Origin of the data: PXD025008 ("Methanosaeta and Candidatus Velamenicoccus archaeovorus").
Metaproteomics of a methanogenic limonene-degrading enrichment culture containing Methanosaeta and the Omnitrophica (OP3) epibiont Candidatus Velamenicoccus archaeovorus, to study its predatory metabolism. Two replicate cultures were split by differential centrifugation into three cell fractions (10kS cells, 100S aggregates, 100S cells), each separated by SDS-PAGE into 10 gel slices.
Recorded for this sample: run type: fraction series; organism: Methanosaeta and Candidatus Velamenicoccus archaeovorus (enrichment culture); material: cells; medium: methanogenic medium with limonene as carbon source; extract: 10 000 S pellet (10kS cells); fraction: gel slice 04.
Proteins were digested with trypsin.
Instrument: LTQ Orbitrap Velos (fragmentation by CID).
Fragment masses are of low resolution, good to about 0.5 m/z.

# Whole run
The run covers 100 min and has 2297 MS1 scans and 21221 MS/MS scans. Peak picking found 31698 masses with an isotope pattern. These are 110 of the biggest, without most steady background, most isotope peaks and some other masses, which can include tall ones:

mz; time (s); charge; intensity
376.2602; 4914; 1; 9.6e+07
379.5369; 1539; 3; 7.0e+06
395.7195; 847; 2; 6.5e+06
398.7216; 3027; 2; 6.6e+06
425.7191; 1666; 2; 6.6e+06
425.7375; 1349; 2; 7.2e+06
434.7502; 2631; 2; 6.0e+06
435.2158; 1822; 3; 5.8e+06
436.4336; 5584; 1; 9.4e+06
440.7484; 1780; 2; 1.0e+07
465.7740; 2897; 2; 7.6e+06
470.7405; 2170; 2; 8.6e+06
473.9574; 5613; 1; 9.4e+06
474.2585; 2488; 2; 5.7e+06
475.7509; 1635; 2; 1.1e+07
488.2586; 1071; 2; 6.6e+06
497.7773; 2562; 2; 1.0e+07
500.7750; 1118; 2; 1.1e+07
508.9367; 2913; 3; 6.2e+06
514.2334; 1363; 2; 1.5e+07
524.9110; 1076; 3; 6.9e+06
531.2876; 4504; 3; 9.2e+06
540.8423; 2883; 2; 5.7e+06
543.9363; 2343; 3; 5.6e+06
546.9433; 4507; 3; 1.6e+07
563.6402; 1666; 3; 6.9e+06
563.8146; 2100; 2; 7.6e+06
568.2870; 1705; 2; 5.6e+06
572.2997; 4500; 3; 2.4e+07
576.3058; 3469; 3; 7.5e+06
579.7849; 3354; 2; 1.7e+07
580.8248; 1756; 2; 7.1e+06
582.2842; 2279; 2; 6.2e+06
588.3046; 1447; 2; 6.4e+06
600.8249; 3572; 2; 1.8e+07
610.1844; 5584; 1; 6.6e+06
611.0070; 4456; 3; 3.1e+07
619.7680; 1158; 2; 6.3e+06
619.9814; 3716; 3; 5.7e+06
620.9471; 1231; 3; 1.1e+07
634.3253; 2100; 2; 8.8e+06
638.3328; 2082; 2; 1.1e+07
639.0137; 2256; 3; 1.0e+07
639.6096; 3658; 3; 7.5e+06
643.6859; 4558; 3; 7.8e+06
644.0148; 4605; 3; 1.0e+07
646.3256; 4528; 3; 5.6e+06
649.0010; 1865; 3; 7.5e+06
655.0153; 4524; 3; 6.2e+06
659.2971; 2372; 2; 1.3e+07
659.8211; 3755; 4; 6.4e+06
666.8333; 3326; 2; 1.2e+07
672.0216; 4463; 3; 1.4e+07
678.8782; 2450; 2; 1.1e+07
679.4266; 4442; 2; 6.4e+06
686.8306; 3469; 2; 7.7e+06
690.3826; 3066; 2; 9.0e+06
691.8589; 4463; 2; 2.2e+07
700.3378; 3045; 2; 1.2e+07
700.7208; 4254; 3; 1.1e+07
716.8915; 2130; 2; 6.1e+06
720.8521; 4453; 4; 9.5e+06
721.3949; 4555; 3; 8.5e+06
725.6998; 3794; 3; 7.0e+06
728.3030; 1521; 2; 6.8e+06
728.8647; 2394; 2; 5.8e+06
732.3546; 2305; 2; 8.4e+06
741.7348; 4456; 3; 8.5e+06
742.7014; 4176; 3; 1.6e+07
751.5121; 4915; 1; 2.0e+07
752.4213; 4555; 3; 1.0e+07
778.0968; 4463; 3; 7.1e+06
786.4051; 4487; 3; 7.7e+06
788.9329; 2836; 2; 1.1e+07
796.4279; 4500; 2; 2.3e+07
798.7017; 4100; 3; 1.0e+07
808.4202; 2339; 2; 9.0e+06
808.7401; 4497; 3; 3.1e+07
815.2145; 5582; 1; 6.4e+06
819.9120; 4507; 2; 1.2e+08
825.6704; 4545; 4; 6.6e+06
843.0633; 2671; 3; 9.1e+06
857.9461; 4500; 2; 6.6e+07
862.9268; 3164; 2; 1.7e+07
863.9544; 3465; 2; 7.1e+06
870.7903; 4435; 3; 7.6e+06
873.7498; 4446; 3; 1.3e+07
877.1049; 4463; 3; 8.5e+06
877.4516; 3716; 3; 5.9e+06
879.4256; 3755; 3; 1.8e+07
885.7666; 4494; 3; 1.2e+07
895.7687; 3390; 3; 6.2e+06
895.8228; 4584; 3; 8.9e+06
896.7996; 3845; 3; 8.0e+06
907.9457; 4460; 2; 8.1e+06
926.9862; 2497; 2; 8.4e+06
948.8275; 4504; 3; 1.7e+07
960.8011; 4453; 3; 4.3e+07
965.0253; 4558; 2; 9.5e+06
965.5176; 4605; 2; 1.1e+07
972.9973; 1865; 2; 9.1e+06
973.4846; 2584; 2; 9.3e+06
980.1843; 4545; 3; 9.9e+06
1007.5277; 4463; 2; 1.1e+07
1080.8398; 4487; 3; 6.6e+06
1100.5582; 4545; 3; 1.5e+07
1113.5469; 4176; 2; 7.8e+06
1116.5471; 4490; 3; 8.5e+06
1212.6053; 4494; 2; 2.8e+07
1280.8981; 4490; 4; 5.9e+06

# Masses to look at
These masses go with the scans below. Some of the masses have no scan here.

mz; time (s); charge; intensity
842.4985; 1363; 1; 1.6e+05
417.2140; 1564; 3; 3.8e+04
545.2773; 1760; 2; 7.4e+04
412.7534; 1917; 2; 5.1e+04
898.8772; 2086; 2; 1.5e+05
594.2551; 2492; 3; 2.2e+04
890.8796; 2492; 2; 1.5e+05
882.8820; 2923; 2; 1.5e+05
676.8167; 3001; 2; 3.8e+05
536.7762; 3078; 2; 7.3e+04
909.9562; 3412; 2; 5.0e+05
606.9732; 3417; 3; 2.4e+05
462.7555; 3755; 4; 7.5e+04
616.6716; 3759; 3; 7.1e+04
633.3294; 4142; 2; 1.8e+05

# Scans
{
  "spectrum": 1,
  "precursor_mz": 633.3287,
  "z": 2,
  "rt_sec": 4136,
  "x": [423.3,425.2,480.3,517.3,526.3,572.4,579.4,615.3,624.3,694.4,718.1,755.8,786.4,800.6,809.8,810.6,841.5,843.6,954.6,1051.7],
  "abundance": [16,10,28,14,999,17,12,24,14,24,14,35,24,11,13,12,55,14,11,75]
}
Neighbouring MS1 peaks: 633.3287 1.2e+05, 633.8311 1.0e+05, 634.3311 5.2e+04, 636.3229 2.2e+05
Hits:
1. DVPIFDVGFTR [0.99]
Peak labels: y3 at 423.3, y4 at 480.3, y9^2+ at 526.3, b5 at 572.4, y6 at 694.4, b7 at 786.4, y7 at 841.5, y9 at 1051.7

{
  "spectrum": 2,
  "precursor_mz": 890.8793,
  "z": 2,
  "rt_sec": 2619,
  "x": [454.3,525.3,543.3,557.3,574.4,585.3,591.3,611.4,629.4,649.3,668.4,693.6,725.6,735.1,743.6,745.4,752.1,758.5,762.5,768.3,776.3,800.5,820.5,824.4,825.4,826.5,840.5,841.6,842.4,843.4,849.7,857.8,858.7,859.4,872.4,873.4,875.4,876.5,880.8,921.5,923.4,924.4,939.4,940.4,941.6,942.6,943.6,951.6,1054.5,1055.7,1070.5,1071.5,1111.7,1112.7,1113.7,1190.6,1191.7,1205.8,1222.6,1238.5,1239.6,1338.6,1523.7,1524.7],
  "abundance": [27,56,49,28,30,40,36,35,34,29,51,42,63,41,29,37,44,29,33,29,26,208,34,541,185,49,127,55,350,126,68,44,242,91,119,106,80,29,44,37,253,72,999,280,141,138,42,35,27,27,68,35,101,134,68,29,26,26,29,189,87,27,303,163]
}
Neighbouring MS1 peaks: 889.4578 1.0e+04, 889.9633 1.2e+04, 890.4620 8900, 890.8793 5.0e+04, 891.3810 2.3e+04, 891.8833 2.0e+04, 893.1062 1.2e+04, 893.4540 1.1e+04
Hits:
1. EKPGMPAMPPGGGMGGM(ox)Y [0.60]
2. EKPGMPAMPPGGGM(ox)GGMY [0.25]
3. EKPGMPAM(ox)PPGGGMGGMY [0.10]
Peak labels for the first candidate: b5-18 at 525.3, b5 at 543.3, y8 at 745.4, b17^2+ at 800.5, b8-18 at 824.4, y9 or b8 at 842.4, b9-18 at 921.5, y10 at 939.4, y10 13C at 940.4, y11 at 1070.5, y11 13C at 1071.5, b13-17 at 1190.6, b13-17 13C at 1191.7, y13 at 1238.5, y13 13C at 1239.6, b14 at 1338.6, y16 at 1523.7, y16 13C at 1524.7

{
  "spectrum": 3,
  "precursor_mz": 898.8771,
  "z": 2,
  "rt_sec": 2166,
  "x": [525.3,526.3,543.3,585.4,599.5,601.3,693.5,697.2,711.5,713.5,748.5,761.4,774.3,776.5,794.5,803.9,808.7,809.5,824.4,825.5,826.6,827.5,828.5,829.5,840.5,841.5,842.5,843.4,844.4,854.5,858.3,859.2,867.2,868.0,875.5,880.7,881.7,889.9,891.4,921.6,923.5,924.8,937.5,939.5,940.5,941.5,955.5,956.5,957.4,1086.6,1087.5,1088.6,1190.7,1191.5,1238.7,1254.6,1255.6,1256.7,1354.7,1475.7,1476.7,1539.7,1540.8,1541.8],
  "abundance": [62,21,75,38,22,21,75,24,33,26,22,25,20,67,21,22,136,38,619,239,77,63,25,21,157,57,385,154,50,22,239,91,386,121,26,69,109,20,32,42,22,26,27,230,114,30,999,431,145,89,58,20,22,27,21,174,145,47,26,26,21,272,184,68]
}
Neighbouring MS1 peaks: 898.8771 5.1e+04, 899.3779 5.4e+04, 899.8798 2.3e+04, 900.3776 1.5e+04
Hits:
1. EKPGMPAMPPGGGM(ox)GGM(ox)Y [0.90]
Peak labels: b5-18 at 525.3, b5 at 543.3, b7-18 at 693.5, b7 at 711.5, y8 at 761.4, b17^2+ at 808.7, b8-18 at 824.4, b8 at 842.5, b8 13C at 843.4, y9 at 858.3, y9 13C at 859.2, b9-18 at 921.6, y10-18 at 937.5, b9 at 939.5, b9 13C at 940.5, y10 at 955.5, y10 13C at 956.5, y11 at 1086.6, y11 13C at 1087.5, b13-17 at 1190.7, y13 at 1254.6, y13 13C at 1255.6, b14 at 1354.7, y16 at 1539.7, y16 13C at 1540.8

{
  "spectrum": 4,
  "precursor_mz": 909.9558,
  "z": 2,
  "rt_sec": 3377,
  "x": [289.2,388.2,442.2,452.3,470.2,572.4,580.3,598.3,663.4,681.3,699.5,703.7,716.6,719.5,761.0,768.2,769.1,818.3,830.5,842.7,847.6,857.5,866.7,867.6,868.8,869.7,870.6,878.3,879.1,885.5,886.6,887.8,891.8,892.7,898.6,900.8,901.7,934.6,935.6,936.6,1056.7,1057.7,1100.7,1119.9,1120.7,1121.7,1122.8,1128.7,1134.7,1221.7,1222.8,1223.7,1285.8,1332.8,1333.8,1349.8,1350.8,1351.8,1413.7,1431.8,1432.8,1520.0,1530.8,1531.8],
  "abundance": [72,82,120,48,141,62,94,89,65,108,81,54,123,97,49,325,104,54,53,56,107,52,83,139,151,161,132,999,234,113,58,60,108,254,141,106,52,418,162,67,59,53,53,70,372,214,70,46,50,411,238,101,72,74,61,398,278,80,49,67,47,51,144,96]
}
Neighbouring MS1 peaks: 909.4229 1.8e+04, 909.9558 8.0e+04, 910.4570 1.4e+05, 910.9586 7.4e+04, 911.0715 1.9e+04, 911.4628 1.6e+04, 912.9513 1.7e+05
Hits:
1. SPDGLQTWSQMLAVASK [0.99]
Peak labels: a5 at 442.2, b5-18 at 452.3, b5 at 470.2, b6-18 at 580.3, b6 at 598.3, b7-18 at 681.3, b7 at 699.5, y7 at 719.5, y8-17 at 830.5, y8 at 847.6, y16^2+ at 866.7, b8 at 885.5, b8 13C at 886.6, p-18^2+ at 900.8, y9 at 934.6, y9 13C at 935.6, b10 at 1100.7, y10 at 1120.7, y10 13C at 1121.7, y11 at 1221.7, y11 13C at 1222.8, y12-17 at 1332.8, y12-17 13C at 1333.8, y12 at 1349.8, y12 13C at 1350.8, y14 at 1520.0

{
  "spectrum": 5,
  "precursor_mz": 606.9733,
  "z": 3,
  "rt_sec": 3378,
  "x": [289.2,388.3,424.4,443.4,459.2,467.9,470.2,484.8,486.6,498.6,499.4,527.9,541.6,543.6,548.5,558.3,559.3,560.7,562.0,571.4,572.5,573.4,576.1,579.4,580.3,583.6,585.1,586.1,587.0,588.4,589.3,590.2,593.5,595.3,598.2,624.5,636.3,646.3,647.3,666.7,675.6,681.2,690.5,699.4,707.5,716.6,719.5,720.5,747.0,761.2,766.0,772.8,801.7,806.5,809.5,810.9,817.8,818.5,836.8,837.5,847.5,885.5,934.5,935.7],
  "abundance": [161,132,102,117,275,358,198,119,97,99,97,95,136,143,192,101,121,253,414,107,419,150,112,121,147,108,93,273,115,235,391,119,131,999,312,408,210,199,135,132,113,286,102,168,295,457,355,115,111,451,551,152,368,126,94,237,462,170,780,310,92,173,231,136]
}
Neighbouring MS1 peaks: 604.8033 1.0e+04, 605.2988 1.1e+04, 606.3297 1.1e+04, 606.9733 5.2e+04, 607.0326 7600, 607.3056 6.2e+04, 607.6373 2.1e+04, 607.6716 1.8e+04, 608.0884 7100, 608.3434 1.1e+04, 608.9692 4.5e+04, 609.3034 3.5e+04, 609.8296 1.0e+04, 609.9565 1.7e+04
Same neutral mass as scan 4, in a different charge state and at about the same time. Shared peaks include that scan's b5, b6, b7, b8, y7, y8 and y9.
Hits:
1. SPDGLQTWSQMLAVASK [0.99]
Peak labels: y8^2+ at 424.4, b8^2+ at 443.4, y9^2+ at 467.9, b5 at 470.2, y10^2+ at 560.7, b6-18 at 580.3, y6 at 588.4, b6 at 598.2, y12^2+ at 675.6, b7 at 699.4, y7 at 719.5, y7 13C at 720.5, y15^2+ at 817.8, b16^2+ at 836.8, y8 at 847.5, b8 at 885.5, y9 at 934.5, y9 13C at 935.7

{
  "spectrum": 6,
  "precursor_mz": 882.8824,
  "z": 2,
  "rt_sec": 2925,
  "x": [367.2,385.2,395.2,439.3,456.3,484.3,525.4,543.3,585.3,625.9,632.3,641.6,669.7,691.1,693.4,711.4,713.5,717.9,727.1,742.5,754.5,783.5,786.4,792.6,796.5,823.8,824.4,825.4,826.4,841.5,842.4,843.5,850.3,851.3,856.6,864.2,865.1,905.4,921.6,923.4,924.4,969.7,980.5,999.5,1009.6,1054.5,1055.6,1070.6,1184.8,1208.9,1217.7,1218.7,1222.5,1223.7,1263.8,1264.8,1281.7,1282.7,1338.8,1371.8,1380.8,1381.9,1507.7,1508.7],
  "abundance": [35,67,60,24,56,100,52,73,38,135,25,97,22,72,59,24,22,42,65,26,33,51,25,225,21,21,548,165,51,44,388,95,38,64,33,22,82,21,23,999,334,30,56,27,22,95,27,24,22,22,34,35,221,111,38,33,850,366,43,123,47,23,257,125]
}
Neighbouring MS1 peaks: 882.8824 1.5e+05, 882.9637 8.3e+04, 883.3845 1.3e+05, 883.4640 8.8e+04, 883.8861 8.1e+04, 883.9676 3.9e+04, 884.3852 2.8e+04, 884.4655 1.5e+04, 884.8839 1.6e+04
Compared with scan 3, this peptide measures about 31.99 Da lighter. Shared peaks include scan 3's b5, b7 and b8. Shifted by that mass, divided by the ion's charge: that scan's b17^2+ to 792.6, y10 to 923.4, y11 to 1054.5, y13 to 1222.5, y16 to 1507.7.
Hits:
1. EKPGMPAMPPGGGMGGMY [0.90]
Peak labels: b4-17 at 395.2, b5-18 at 525.4, b5 at 543.3, b7-18 at 693.4, b7 at 711.4, b17^2+ at 792.6, b8-18 at 824.4, b8 at 842.4, b8 13C at 843.5, y10-18 at 905.4, b9-18 at 921.6, y10 at 923.4, y10 13C at 924.4, y11 at 1054.5, y11 13C at 1055.6, y13 at 1222.5, y13 13C at 1223.7, b14 at 1338.8, y16 at 1507.7, y16 13C at 1508.7

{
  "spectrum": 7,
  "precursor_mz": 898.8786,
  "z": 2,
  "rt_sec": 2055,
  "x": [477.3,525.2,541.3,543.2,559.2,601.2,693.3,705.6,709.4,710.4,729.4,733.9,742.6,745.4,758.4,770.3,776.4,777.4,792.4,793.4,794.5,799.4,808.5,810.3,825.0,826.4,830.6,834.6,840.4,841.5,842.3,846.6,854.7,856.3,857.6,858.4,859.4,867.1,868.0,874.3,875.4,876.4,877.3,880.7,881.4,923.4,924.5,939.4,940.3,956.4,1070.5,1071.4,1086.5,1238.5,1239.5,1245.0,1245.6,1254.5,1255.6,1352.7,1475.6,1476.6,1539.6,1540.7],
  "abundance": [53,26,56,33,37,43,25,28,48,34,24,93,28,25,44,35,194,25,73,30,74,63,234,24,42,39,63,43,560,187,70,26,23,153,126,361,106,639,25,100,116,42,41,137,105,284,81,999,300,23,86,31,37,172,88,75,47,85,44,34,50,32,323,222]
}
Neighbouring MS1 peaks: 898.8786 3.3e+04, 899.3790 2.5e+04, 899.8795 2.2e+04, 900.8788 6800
Hits:
1. EKPGM(ox)PAMPPGGGM(ox)GGMY [0.65]
2. EKPGM(ox)PAMPPGGGMGGM(ox)Y [0.15]
3. EKPGMPAM(ox)PPGGGM(ox)GGMY [0.05]
Peak labels for the first candidate: b5-18 at 541.3, b5 at 559.2, b7-18 at 709.4, y8 at 745.4, b17^2+ at 808.5, b8-18 at 840.4, b8-18 13C at 841.5, b8 at 858.4, b8 13C at 859.4, y10 at 939.4, y10 13C at 940.3, y11 at 1070.5, y11 13C at 1071.4, y13 at 1238.5, y13 13C at 1239.5, b14-18 at 1352.7, y16 at 1539.6, y16 13C at 1540.7

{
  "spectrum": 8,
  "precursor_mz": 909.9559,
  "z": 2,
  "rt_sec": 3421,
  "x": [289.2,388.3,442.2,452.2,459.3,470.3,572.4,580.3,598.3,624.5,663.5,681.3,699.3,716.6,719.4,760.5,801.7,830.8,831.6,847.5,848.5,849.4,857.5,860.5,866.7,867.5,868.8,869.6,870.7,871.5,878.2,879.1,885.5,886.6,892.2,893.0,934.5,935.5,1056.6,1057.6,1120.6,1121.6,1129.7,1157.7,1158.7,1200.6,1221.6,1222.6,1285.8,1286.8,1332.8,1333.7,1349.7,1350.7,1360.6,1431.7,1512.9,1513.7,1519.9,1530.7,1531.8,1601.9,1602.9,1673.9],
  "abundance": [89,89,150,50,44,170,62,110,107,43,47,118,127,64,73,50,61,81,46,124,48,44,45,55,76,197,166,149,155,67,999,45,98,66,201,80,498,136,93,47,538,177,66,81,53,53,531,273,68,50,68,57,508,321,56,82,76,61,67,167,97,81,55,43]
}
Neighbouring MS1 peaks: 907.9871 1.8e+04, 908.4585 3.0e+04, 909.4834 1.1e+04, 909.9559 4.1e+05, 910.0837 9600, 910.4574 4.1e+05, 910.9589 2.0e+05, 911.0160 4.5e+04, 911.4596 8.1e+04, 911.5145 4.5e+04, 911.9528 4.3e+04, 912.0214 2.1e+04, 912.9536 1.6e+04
The same precursor as scan 4. Recurring here: that scan's y7, y8, y9, y10, y11, y12, y14 and y16^2+.
Hits:
1. SPDGLQTWSQMLAVASK [0.99]
Peak labels: a5 at 442.2, b5-18 at 452.2, b5 at 470.3, b6-18 at 580.3, b6 at 598.3, b7-18 at 681.3, b7 at 699.3, y7 at 719.4, y14^2+ at 760.5, y8 at 847.5, y8 13C at 848.5, y16^2+ at 866.7, b8-18 at 867.5, b8 at 885.5, b8 13C at 886.6, y9 at 934.5, y9 13C at 935.5, y10 at 1120.6, y10 13C at 1121.6, y11 at 1221.6, y11 13C at 1222.6, y12-17 at 1332.8, y12-17 13C at 1333.7, y12 at 1349.7, y12 13C at 1350.7, y14 at 1519.9

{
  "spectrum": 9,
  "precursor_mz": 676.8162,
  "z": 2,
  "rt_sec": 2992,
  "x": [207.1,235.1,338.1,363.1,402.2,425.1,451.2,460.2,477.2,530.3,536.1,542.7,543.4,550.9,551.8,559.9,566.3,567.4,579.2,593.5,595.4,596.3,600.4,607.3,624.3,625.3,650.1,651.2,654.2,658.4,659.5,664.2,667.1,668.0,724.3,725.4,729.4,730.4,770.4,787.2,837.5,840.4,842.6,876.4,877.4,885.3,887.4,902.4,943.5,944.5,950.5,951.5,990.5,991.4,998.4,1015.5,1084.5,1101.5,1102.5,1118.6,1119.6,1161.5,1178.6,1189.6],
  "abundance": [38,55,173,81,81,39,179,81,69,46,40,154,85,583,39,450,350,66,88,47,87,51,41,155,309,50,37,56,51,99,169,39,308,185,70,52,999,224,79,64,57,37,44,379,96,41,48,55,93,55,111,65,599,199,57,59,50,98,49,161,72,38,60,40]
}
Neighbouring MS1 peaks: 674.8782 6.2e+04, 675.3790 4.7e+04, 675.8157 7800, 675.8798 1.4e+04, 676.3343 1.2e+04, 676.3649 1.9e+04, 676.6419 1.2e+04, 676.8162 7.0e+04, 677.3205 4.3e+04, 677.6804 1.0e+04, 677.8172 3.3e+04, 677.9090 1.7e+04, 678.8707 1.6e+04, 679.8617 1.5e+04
Hits:
1. YAQNFYDLYR [0.99]
Peak labels: a2 at 207.1, b2 at 235.1, y2 at 338.1, b3 at 363.1, y3 at 451.2, b4-17 at 460.2, b4 at 477.2, y8-18^2+ at 550.9, y8^2+ at 559.9, y4 at 566.3, y4 13C at 567.4, y9^2+ at 595.4, b5-17 at 607.3, b5 at 624.3, b5 13C at 625.3, y5 at 729.4, y5 13C at 730.4, b6-17 at 770.4, b6 at 787.2, y6 at 876.4, y6 13C at 877.4, b7-17 at 885.3, b7 at 902.4, y7 at 990.5, y7 13C at 991.4, b8-17 at 998.4, b8 at 1015.5, y8-17 at 1101.5, y8-17 13C at 1102.5, y8 at 1118.6, y8 13C at 1119.6, b9-17 at 1161.5, b9 at 1178.6, y9 at 1189.6

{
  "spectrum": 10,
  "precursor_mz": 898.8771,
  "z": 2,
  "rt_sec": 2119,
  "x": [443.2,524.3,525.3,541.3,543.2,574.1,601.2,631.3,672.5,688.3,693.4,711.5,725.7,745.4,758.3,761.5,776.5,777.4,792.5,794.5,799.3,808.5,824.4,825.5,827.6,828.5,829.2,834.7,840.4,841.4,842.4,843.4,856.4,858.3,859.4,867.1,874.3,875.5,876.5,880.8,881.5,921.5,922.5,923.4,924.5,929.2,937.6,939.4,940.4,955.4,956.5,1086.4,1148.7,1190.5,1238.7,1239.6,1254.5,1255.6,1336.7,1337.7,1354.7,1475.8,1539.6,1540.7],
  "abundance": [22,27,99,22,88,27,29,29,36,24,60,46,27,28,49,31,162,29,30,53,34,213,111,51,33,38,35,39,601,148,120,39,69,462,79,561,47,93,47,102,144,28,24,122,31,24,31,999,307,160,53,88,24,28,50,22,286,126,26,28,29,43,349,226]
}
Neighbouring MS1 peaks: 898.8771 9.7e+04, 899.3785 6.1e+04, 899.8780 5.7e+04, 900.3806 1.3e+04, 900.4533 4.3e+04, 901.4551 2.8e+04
The same precursor as scan 3. A modification may sit on another residue here, which would move the fragments between the two sites. Shared peaks include scan 3's b5, b14, b17^2+, y11, y13 and y16.
Hits:
1. EKPGMPAM(ox)PPGGGMGGM(ox)Y [0.98]
Peak labels: y4 at 443.2, b5-18 at 525.3, b5 at 543.2, y5 at 574.1, y6 at 631.3, y7 at 688.3, b7-18 at 693.4, y8 at 745.4, b17^2+ at 808.5, b8-18 at 840.4, b8 at 858.3, b8 13C at 859.4, b9-18 at 937.6, y10 at 939.4, y10 13C at 940.4, b9 at 955.4, b9 13C at 956.5, y11 at 1086.4, y13 at 1254.5, y13 13C at 1255.6, b14-18 at 1336.7, b14-17 at 1337.7, b14 at 1354.7, y16 at 1539.6, y16 13C at 1540.7

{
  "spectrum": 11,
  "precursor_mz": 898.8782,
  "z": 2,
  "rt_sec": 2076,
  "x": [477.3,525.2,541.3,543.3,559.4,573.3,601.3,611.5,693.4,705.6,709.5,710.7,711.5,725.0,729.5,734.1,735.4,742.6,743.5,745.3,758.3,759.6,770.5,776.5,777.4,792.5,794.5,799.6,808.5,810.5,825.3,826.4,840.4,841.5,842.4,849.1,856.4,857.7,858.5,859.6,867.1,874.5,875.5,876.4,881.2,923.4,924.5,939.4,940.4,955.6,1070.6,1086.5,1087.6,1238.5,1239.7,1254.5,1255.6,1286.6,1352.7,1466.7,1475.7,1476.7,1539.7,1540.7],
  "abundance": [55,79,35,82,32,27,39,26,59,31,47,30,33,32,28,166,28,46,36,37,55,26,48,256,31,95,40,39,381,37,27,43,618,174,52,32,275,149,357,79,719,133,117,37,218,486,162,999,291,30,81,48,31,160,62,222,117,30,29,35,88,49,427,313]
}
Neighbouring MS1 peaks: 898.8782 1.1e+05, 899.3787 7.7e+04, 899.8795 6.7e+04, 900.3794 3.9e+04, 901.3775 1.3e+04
The same precursor as scan 3, but 2 min earlier. A modification may sit on another residue here, which would move the fragments between the two sites. Shared peaks include that scan's b5, b7, b17^2+, y11, y13 and y16.
Hits:
1. EKPGMPAM(ox)PPGGGM(ox)GGMY [0.60]
2. EKPGM(ox)PAMPPGGGM(ox)GGMY [0.15]
3. EKPGMPAM(ox)PPGGGMGGM(ox)Y [0.05]
Peak labels for the first candidate: b5-18 at 525.2, b5 at 543.3, b7-18 at 693.4, b7 at 711.5, y8 at 745.3, b17^2+ at 808.5, b8-18 at 840.4, b8 at 858.5, b8 13C at 859.6, y10 at 939.4, y10 13C at 940.4, y11 at 1086.5, y11 13C at 1087.6, y13 at 1254.5, y13 13C at 1255.6, b14-18 at 1352.7, b16-18 at 1466.7, y16 at 1539.7, y16 13C at 1540.7

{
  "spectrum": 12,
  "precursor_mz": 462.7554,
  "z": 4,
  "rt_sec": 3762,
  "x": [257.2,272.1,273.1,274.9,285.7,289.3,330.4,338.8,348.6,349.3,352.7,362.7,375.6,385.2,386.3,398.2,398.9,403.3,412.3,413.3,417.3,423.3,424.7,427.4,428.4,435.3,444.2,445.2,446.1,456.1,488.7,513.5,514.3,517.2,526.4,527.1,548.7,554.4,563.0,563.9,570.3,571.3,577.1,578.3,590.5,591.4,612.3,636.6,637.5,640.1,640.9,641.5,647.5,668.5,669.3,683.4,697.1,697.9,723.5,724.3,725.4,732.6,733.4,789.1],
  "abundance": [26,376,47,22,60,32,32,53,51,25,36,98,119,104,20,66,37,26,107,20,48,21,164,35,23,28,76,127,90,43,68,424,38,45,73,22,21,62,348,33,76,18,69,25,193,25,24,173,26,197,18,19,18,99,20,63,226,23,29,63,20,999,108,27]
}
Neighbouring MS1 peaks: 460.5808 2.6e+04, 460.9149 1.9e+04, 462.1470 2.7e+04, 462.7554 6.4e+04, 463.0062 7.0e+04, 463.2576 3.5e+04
Hits:
1. GKDFEFVDKIVGGAIPR [0.99]
Peak labels: y2 at 272.1, b6^2+ at 362.7, y11^3+ at 375.6, y3 at 385.2, y3 13C at 386.3, b7^2+ at 412.3, y12^3+ at 424.7, y10^2+ or y5 at 513.5, y11^2+ at 563.0, y6 at 570.3, y6 13C at 571.3, b5 at 577.1, b5 13C at 578.3, b10^2+ at 590.5, y12^2+ at 636.6, b11^2+ at 640.1, b12^2+ at 668.5, b13^2+ at 697.1, b6 at 724.3, b6 13C at 725.4, b14^2+ at 732.6

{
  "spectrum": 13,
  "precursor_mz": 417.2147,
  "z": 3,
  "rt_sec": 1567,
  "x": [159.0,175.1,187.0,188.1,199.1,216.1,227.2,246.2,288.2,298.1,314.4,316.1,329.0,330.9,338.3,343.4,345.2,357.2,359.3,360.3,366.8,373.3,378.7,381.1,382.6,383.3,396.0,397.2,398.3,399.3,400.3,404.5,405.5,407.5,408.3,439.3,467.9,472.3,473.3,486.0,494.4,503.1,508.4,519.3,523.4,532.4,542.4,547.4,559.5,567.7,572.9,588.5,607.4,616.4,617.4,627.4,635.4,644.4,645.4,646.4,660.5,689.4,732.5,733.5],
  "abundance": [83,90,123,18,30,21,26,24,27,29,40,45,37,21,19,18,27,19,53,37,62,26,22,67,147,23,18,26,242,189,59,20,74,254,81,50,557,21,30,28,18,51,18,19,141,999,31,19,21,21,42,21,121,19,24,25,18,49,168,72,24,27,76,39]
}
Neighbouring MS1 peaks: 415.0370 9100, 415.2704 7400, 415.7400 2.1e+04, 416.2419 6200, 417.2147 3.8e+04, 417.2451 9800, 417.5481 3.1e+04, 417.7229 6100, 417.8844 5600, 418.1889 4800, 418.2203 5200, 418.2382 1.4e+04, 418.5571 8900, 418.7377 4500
Hits:
1. DAEGIHPANLGR [0.99]
Peak labels: a2 at 159.0, y1 at 175.1, b2 at 187.0, b3-18 at 298.1, b3 at 316.1, y3 at 345.2, y7^2+ at 382.6, y8^2+ at 439.3, y9^2+ at 467.9, y10-18^2+ at 523.4, y10^2+ at 532.4, y6 at 627.4

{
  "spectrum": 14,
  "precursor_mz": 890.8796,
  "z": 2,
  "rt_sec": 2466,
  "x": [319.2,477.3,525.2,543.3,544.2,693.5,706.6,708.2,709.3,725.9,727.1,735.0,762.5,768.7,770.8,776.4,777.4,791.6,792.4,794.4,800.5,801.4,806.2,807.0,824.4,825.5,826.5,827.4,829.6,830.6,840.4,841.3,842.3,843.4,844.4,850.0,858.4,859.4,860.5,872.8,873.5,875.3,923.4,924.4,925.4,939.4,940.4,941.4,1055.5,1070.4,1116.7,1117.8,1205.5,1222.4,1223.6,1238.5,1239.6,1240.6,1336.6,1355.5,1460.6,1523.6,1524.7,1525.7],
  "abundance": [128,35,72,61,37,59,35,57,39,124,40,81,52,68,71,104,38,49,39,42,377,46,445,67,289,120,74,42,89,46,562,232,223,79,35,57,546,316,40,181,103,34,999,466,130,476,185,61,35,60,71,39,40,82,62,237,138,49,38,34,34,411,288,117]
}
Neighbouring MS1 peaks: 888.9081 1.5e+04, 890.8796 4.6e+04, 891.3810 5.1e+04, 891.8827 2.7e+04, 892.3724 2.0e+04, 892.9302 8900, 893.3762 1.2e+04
Relative to scan 3, the neutral mass is about 16.00 Da lighter. Recurring here: scan 3's b5. Moved by the same mass, divided by the ion's charge: scan 3's b17^2+ to 800.5, y11 to 1070.4, y13 to 1238.5, y16 to 1523.6.
Hits:
1. EKPGMPAM(ox)PPGGGMGGMY [0.99]
Peak labels: b5-18 at 525.2, b5 at 543.3, b7-18 at 693.5, b16^2+ at 735.0, b17^2+ at 800.5, b8-18 at 840.4, b8 at 858.4, b8 13C at 859.4, y10 at 923.4, y10 13C at 924.4, y11 at 1070.4, b13-18 at 1205.5, y13 at 1238.5, y13 13C at 1239.6, b14-18 at 1336.6, y16 at 1523.6, y16 13C at 1524.7

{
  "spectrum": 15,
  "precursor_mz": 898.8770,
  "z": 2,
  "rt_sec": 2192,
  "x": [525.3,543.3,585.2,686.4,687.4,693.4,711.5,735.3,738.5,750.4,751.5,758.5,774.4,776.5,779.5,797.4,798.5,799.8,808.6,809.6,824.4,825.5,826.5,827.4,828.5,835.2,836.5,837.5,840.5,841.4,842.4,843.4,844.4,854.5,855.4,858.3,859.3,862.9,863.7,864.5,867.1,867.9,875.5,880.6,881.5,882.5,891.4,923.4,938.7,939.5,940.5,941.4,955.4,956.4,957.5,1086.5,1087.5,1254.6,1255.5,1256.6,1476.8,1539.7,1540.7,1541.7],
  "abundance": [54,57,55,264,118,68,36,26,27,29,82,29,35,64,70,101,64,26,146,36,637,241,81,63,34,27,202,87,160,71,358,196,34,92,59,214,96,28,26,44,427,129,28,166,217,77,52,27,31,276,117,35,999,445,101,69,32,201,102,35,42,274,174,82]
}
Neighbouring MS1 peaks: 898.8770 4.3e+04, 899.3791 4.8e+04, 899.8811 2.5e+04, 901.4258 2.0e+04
The same precursor as scan 3 and at about the same time. The peaks in common include that scan's b8, b9, b17^2+, y9, y10, y11, y13 and y16.
Hits:
1. EKPGMPAMPPGGGM(ox)GGM(ox)Y [0.90]
Peak labels: b5-18 at 525.3, b5 at 543.3, b7-18 at 693.4, b7 at 711.5, b17^2+ at 808.6, b8-18 at 824.4, b8 at 842.4, b8 13C at 843.4, y9 at 858.3, y9 13C at 859.3, b9 at 939.5, b9 13C at 940.5, y10 at 955.4, y10 13C at 956.4, y11 at 1086.5, y11 13C at 1087.5, y13 at 1254.6, y13 13C at 1255.5, y16 at 1539.7, y16 13C at 1540.7

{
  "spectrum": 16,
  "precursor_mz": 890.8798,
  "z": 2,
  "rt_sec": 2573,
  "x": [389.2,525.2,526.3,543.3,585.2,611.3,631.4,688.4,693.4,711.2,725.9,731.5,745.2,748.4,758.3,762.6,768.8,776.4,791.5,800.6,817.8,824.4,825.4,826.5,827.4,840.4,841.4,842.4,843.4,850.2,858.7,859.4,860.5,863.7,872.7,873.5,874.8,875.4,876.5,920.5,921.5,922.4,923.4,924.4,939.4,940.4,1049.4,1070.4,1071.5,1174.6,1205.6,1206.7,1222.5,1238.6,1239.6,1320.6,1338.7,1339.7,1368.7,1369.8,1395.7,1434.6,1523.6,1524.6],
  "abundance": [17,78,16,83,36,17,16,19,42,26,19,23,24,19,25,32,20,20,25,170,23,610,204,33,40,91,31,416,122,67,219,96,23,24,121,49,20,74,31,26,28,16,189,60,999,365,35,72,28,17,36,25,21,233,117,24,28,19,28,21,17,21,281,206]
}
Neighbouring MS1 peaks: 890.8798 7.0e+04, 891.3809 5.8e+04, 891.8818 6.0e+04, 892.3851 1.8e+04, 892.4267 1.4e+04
The same precursor as scan 14, but 2 min later. A modification may sit on another residue here, which would move the fragments between the two sites. Shared peaks include scan 14's b5, b17^2+, y11, y13 and y16.
Hits:
1. EKPGMPAMPPGGGMGGM(ox)Y [0.98]
Peak labels: b5-18 at 525.2, b5 at 543.3, b7-18 at 693.4, y8 at 745.2, b17^2+ at 800.6, b8-18 at 824.4, b8 or y9 at 842.4, b9-18 at 921.5, y10 at 939.4, y10 13C at 940.4, y11 at 1070.4, y11 13C at 1071.5, y13 at 1238.6, y13 13C at 1239.6, b14-18 at 1320.6, b14 at 1338.7, b14 13C at 1339.7, b15 at 1395.7, b16-18 at 1434.6, y16 at 1523.6, y16 13C at 1524.6

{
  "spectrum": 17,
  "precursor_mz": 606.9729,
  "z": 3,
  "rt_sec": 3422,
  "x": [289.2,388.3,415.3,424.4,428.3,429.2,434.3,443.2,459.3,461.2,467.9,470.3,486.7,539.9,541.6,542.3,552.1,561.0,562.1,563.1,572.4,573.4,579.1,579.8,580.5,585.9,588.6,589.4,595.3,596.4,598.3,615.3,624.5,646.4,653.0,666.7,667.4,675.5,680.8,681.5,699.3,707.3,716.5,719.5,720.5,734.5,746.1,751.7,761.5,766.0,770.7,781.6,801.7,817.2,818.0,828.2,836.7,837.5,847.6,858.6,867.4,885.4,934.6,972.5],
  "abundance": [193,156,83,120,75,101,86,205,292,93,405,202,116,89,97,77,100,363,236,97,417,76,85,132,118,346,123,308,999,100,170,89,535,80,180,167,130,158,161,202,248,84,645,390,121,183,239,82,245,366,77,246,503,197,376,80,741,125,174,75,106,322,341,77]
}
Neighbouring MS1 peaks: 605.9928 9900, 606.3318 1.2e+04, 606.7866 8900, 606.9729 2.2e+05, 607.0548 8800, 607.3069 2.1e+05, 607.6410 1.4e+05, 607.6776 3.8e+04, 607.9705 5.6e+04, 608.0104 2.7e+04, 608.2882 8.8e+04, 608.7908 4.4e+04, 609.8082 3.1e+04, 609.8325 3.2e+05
The same neutral mass as scan 4, in a different charge state. The peaks in common include that scan's b5, b6, b8, y7, y8 and y9.
Hits:
1. SPDGLQTWSQMLAVASK [0.99]
Peak labels: y8^2+ at 424.4, b8^2+ at 443.2, y9^2+ at 467.9, b5 at 470.3, b9^2+ at 486.7, y10^2+ at 561.0, y6 at 588.6, b6 at 598.3, y12^2+ at 675.5, y7 at 719.5, y7 13C at 720.5, y15^2+ at 818.0, b16-18^2+ at 828.2, y8 at 847.6, b8-18 at 867.4, b8 at 885.4, y9 at 934.6, b9 at 972.5

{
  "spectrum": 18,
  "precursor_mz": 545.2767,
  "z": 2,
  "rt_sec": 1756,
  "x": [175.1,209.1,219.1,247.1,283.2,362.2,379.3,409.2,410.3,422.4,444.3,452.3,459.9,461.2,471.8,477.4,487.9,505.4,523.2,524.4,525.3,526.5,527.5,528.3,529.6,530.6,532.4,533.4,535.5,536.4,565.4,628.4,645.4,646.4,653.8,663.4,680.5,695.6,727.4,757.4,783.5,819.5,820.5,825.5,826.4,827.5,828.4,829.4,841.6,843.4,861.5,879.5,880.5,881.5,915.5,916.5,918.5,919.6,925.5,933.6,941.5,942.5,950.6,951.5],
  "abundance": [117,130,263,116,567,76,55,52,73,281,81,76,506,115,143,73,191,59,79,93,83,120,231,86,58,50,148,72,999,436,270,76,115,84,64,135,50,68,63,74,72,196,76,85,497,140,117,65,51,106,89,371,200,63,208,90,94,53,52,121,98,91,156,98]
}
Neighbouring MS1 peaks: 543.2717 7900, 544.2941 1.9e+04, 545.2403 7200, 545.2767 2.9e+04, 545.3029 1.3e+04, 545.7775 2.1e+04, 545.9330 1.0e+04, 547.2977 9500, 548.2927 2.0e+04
Hits:
1. FVYDAYRR [0.80]
Peak labels: y1 at 175.1, a2 at 219.1, b2 at 247.1, y4^2+ at 283.2, b3 at 410.3, y6^2+ at 422.4, y7^2+ at 471.8, y4 at 565.4, y5-17 at 663.4, y5 at 680.5, y6-18 at 825.5, y6 at 843.4, b7 at 915.5, b7 13C at 916.5, y7-17 at 925.5

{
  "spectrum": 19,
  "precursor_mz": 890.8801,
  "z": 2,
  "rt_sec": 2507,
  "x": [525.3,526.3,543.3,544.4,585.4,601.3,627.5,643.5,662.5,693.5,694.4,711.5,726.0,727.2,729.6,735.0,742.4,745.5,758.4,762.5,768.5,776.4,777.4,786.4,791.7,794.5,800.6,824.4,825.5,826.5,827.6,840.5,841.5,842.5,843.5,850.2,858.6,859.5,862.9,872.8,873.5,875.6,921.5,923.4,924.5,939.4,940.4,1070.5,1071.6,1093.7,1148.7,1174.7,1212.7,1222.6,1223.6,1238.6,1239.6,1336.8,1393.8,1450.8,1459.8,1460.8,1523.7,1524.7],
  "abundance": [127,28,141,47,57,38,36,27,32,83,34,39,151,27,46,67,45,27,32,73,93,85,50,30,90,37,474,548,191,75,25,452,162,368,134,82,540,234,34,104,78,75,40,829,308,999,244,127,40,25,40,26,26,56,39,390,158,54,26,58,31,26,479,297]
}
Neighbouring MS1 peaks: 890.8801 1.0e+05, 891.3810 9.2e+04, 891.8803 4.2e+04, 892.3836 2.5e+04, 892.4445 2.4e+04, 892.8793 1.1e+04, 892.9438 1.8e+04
Same precursor as scan 16. A modification may sit on another residue here, which would move the fragments between the two sites. Recurring here: scan 16's b5, b17^2+, y11, y13 and y16.
Hits:
1. EKPGMPAM(ox)PPGGGMGGMY [0.98]
Peak labels: b5-18 at 525.3, b5 at 543.3, b5 13C at 544.4, b7-18 at 693.5, b7 at 711.5, b16-18^2+ at 726.0, b17^2+ at 800.6, b8-18 at 840.5, y10 at 923.4, y10 13C at 924.5, y11 at 1070.5, y11 13C at 1071.6, b13 at 1223.6, y13 at 1238.6, y13 13C at 1239.6, b15-18 at 1393.8, b16-18 at 1450.8, y16 at 1523.7, y16 13C at 1524.7

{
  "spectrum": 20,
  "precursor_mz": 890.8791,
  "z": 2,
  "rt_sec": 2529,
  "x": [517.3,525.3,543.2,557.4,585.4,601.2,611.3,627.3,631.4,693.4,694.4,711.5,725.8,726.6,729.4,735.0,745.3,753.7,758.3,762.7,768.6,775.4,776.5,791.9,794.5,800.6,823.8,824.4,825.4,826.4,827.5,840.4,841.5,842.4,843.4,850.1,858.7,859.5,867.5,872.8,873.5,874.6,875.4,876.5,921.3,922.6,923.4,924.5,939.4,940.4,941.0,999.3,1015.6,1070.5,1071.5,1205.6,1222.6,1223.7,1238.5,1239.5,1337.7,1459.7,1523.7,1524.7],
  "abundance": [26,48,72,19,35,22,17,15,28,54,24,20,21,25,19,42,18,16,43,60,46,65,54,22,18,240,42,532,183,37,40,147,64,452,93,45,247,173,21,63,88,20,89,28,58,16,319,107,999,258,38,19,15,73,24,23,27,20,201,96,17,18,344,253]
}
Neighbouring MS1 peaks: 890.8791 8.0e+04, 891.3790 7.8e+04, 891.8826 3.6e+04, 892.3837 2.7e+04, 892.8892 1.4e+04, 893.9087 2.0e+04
Same precursor as scan 14. The peaks in common include that scan's b5, b17^2+, y10, y11, y13 and y16.
Hits:
1. EKPGMPAM(ox)PPGGGMGGMY [0.75]
2. EKPGMPAMP(ox)PGGGMGGMY [0.10]
3. EKPGMPAMPPGGGM(ox)GGMY [0.05]
Peak labels for the first candidate: b5-18 at 525.3, b5 at 543.2, b7-18 at 693.4, b7 at 711.5, b17^2+ at 800.6, b8-18 at 840.4, y10 at 923.4, y10 13C at 924.5, y11 at 1070.5, y11 13C at 1071.5, b13-18 at 1205.6, y13 at 1238.5, y13 13C at 1239.5, y16 at 1523.7, y16 13C at 1524.7

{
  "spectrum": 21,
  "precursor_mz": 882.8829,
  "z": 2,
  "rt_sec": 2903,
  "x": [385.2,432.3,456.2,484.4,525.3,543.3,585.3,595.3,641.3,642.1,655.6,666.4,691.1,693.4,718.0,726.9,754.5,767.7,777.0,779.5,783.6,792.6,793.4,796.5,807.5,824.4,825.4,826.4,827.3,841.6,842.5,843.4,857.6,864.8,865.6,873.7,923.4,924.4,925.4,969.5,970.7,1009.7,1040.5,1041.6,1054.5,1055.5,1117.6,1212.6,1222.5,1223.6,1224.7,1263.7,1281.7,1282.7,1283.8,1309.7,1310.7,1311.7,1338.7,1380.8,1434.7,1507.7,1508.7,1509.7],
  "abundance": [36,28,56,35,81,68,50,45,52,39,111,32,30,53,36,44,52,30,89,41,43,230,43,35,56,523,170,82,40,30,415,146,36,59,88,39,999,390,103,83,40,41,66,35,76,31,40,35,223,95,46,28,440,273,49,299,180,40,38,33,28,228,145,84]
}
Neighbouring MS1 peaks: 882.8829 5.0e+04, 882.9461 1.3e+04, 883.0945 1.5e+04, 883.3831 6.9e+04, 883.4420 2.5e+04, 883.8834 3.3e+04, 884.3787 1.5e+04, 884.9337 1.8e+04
Same precursor as scan 6 and at about the same time. Recurring here: scan 6's b5, b8, b14, b17^2+, y10, y11, y13 and y16.
Hits:
1. EKPGMPAMPPGGGMGGMY [0.85]
Peak labels: b5-18 at 525.3, b5 at 543.3, b7-18 at 693.4, b17^2+ at 792.6, b8-18 at 824.4, y9 at 826.4, y9 13C at 827.3, b8 at 842.5, b8 13C at 843.4, y10 at 923.4, y10 13C at 924.4, y11 at 1054.5, y11 13C at 1055.5, y13 at 1222.5, y13 13C at 1223.6, b14 at 1338.7, b16-18 at 1434.7, y16 at 1507.7, y16 13C at 1508.7

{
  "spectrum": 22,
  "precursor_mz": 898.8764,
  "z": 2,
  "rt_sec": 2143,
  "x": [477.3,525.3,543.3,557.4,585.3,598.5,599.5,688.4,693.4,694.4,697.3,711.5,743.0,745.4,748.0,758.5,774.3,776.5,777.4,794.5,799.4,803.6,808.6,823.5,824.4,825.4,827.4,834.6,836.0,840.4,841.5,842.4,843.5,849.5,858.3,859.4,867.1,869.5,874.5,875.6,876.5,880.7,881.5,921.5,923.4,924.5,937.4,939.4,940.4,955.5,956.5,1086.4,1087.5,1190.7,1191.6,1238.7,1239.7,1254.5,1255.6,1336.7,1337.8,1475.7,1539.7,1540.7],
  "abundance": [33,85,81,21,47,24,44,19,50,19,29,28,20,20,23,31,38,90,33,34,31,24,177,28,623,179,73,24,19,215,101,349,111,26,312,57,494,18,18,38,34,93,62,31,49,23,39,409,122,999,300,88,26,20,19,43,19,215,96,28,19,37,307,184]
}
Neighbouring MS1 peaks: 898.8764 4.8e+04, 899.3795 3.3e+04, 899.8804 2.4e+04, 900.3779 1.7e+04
Hits:
1. EKPGMPAMPPGGGM(ox)GGM(ox)Y [0.45]
2. EKPGMPAM(ox)PPGGGMGGM(ox)Y [0.20]
3. EKPGMPAM(ox)PPGGGM(ox)GGMY [0.20]
Peak labels for the first candidate: b5-18 at 525.3, b5 at 543.3, b7-18 at 693.4, b7 at 711.5, b17^2+ at 808.6, b8-18 at 824.4, y17^2+ at 834.6, y9-18 at 840.4, y9-18 13C at 841.5, b8 at 842.4, b8 13C at 843.5, y9 at 858.3, y9 13C at 859.4, b9-18 at 921.5, y10-18 at 937.4, b9 at 939.4, b9 13C at 940.4, y10 at 955.5, y10 13C at 956.5, y11 at 1086.4, y11 13C at 1087.5, b13-17 at 1190.7, b13-17 13C at 1191.6, y13 at 1254.5, y13 13C at 1255.6, b14-18 at 1336.7, b14-18 13C at 1337.8, y16 at 1539.7, y16 13C at 1540.7

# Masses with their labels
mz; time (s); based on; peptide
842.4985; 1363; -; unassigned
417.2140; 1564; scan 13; DAEGIHPANLGR
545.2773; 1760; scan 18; FVYDAYRR (uncertain)
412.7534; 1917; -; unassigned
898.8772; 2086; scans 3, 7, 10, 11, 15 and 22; EKPGMPAM(ox)PPGGGMGGM(ox)Y
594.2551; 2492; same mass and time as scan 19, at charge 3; EKPGMPAM(ox)PPGGGMGGMY
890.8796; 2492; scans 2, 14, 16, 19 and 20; EKPGMPAM(ox)PPGGGMGGMY
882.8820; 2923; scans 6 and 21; EKPGMPAMPPGGGMGGMY
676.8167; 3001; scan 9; YAQNFYDLYR
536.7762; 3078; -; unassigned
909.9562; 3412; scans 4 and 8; SPDGLQTWSQMLAVASK
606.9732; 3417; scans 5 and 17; SPDGLQTWSQMLAVASK
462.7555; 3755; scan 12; GKDFEFVDKIVGGAIPR
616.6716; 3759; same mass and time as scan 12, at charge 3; GKDFEFVDKIVGGAIPR
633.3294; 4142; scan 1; DVPIFDVGFTR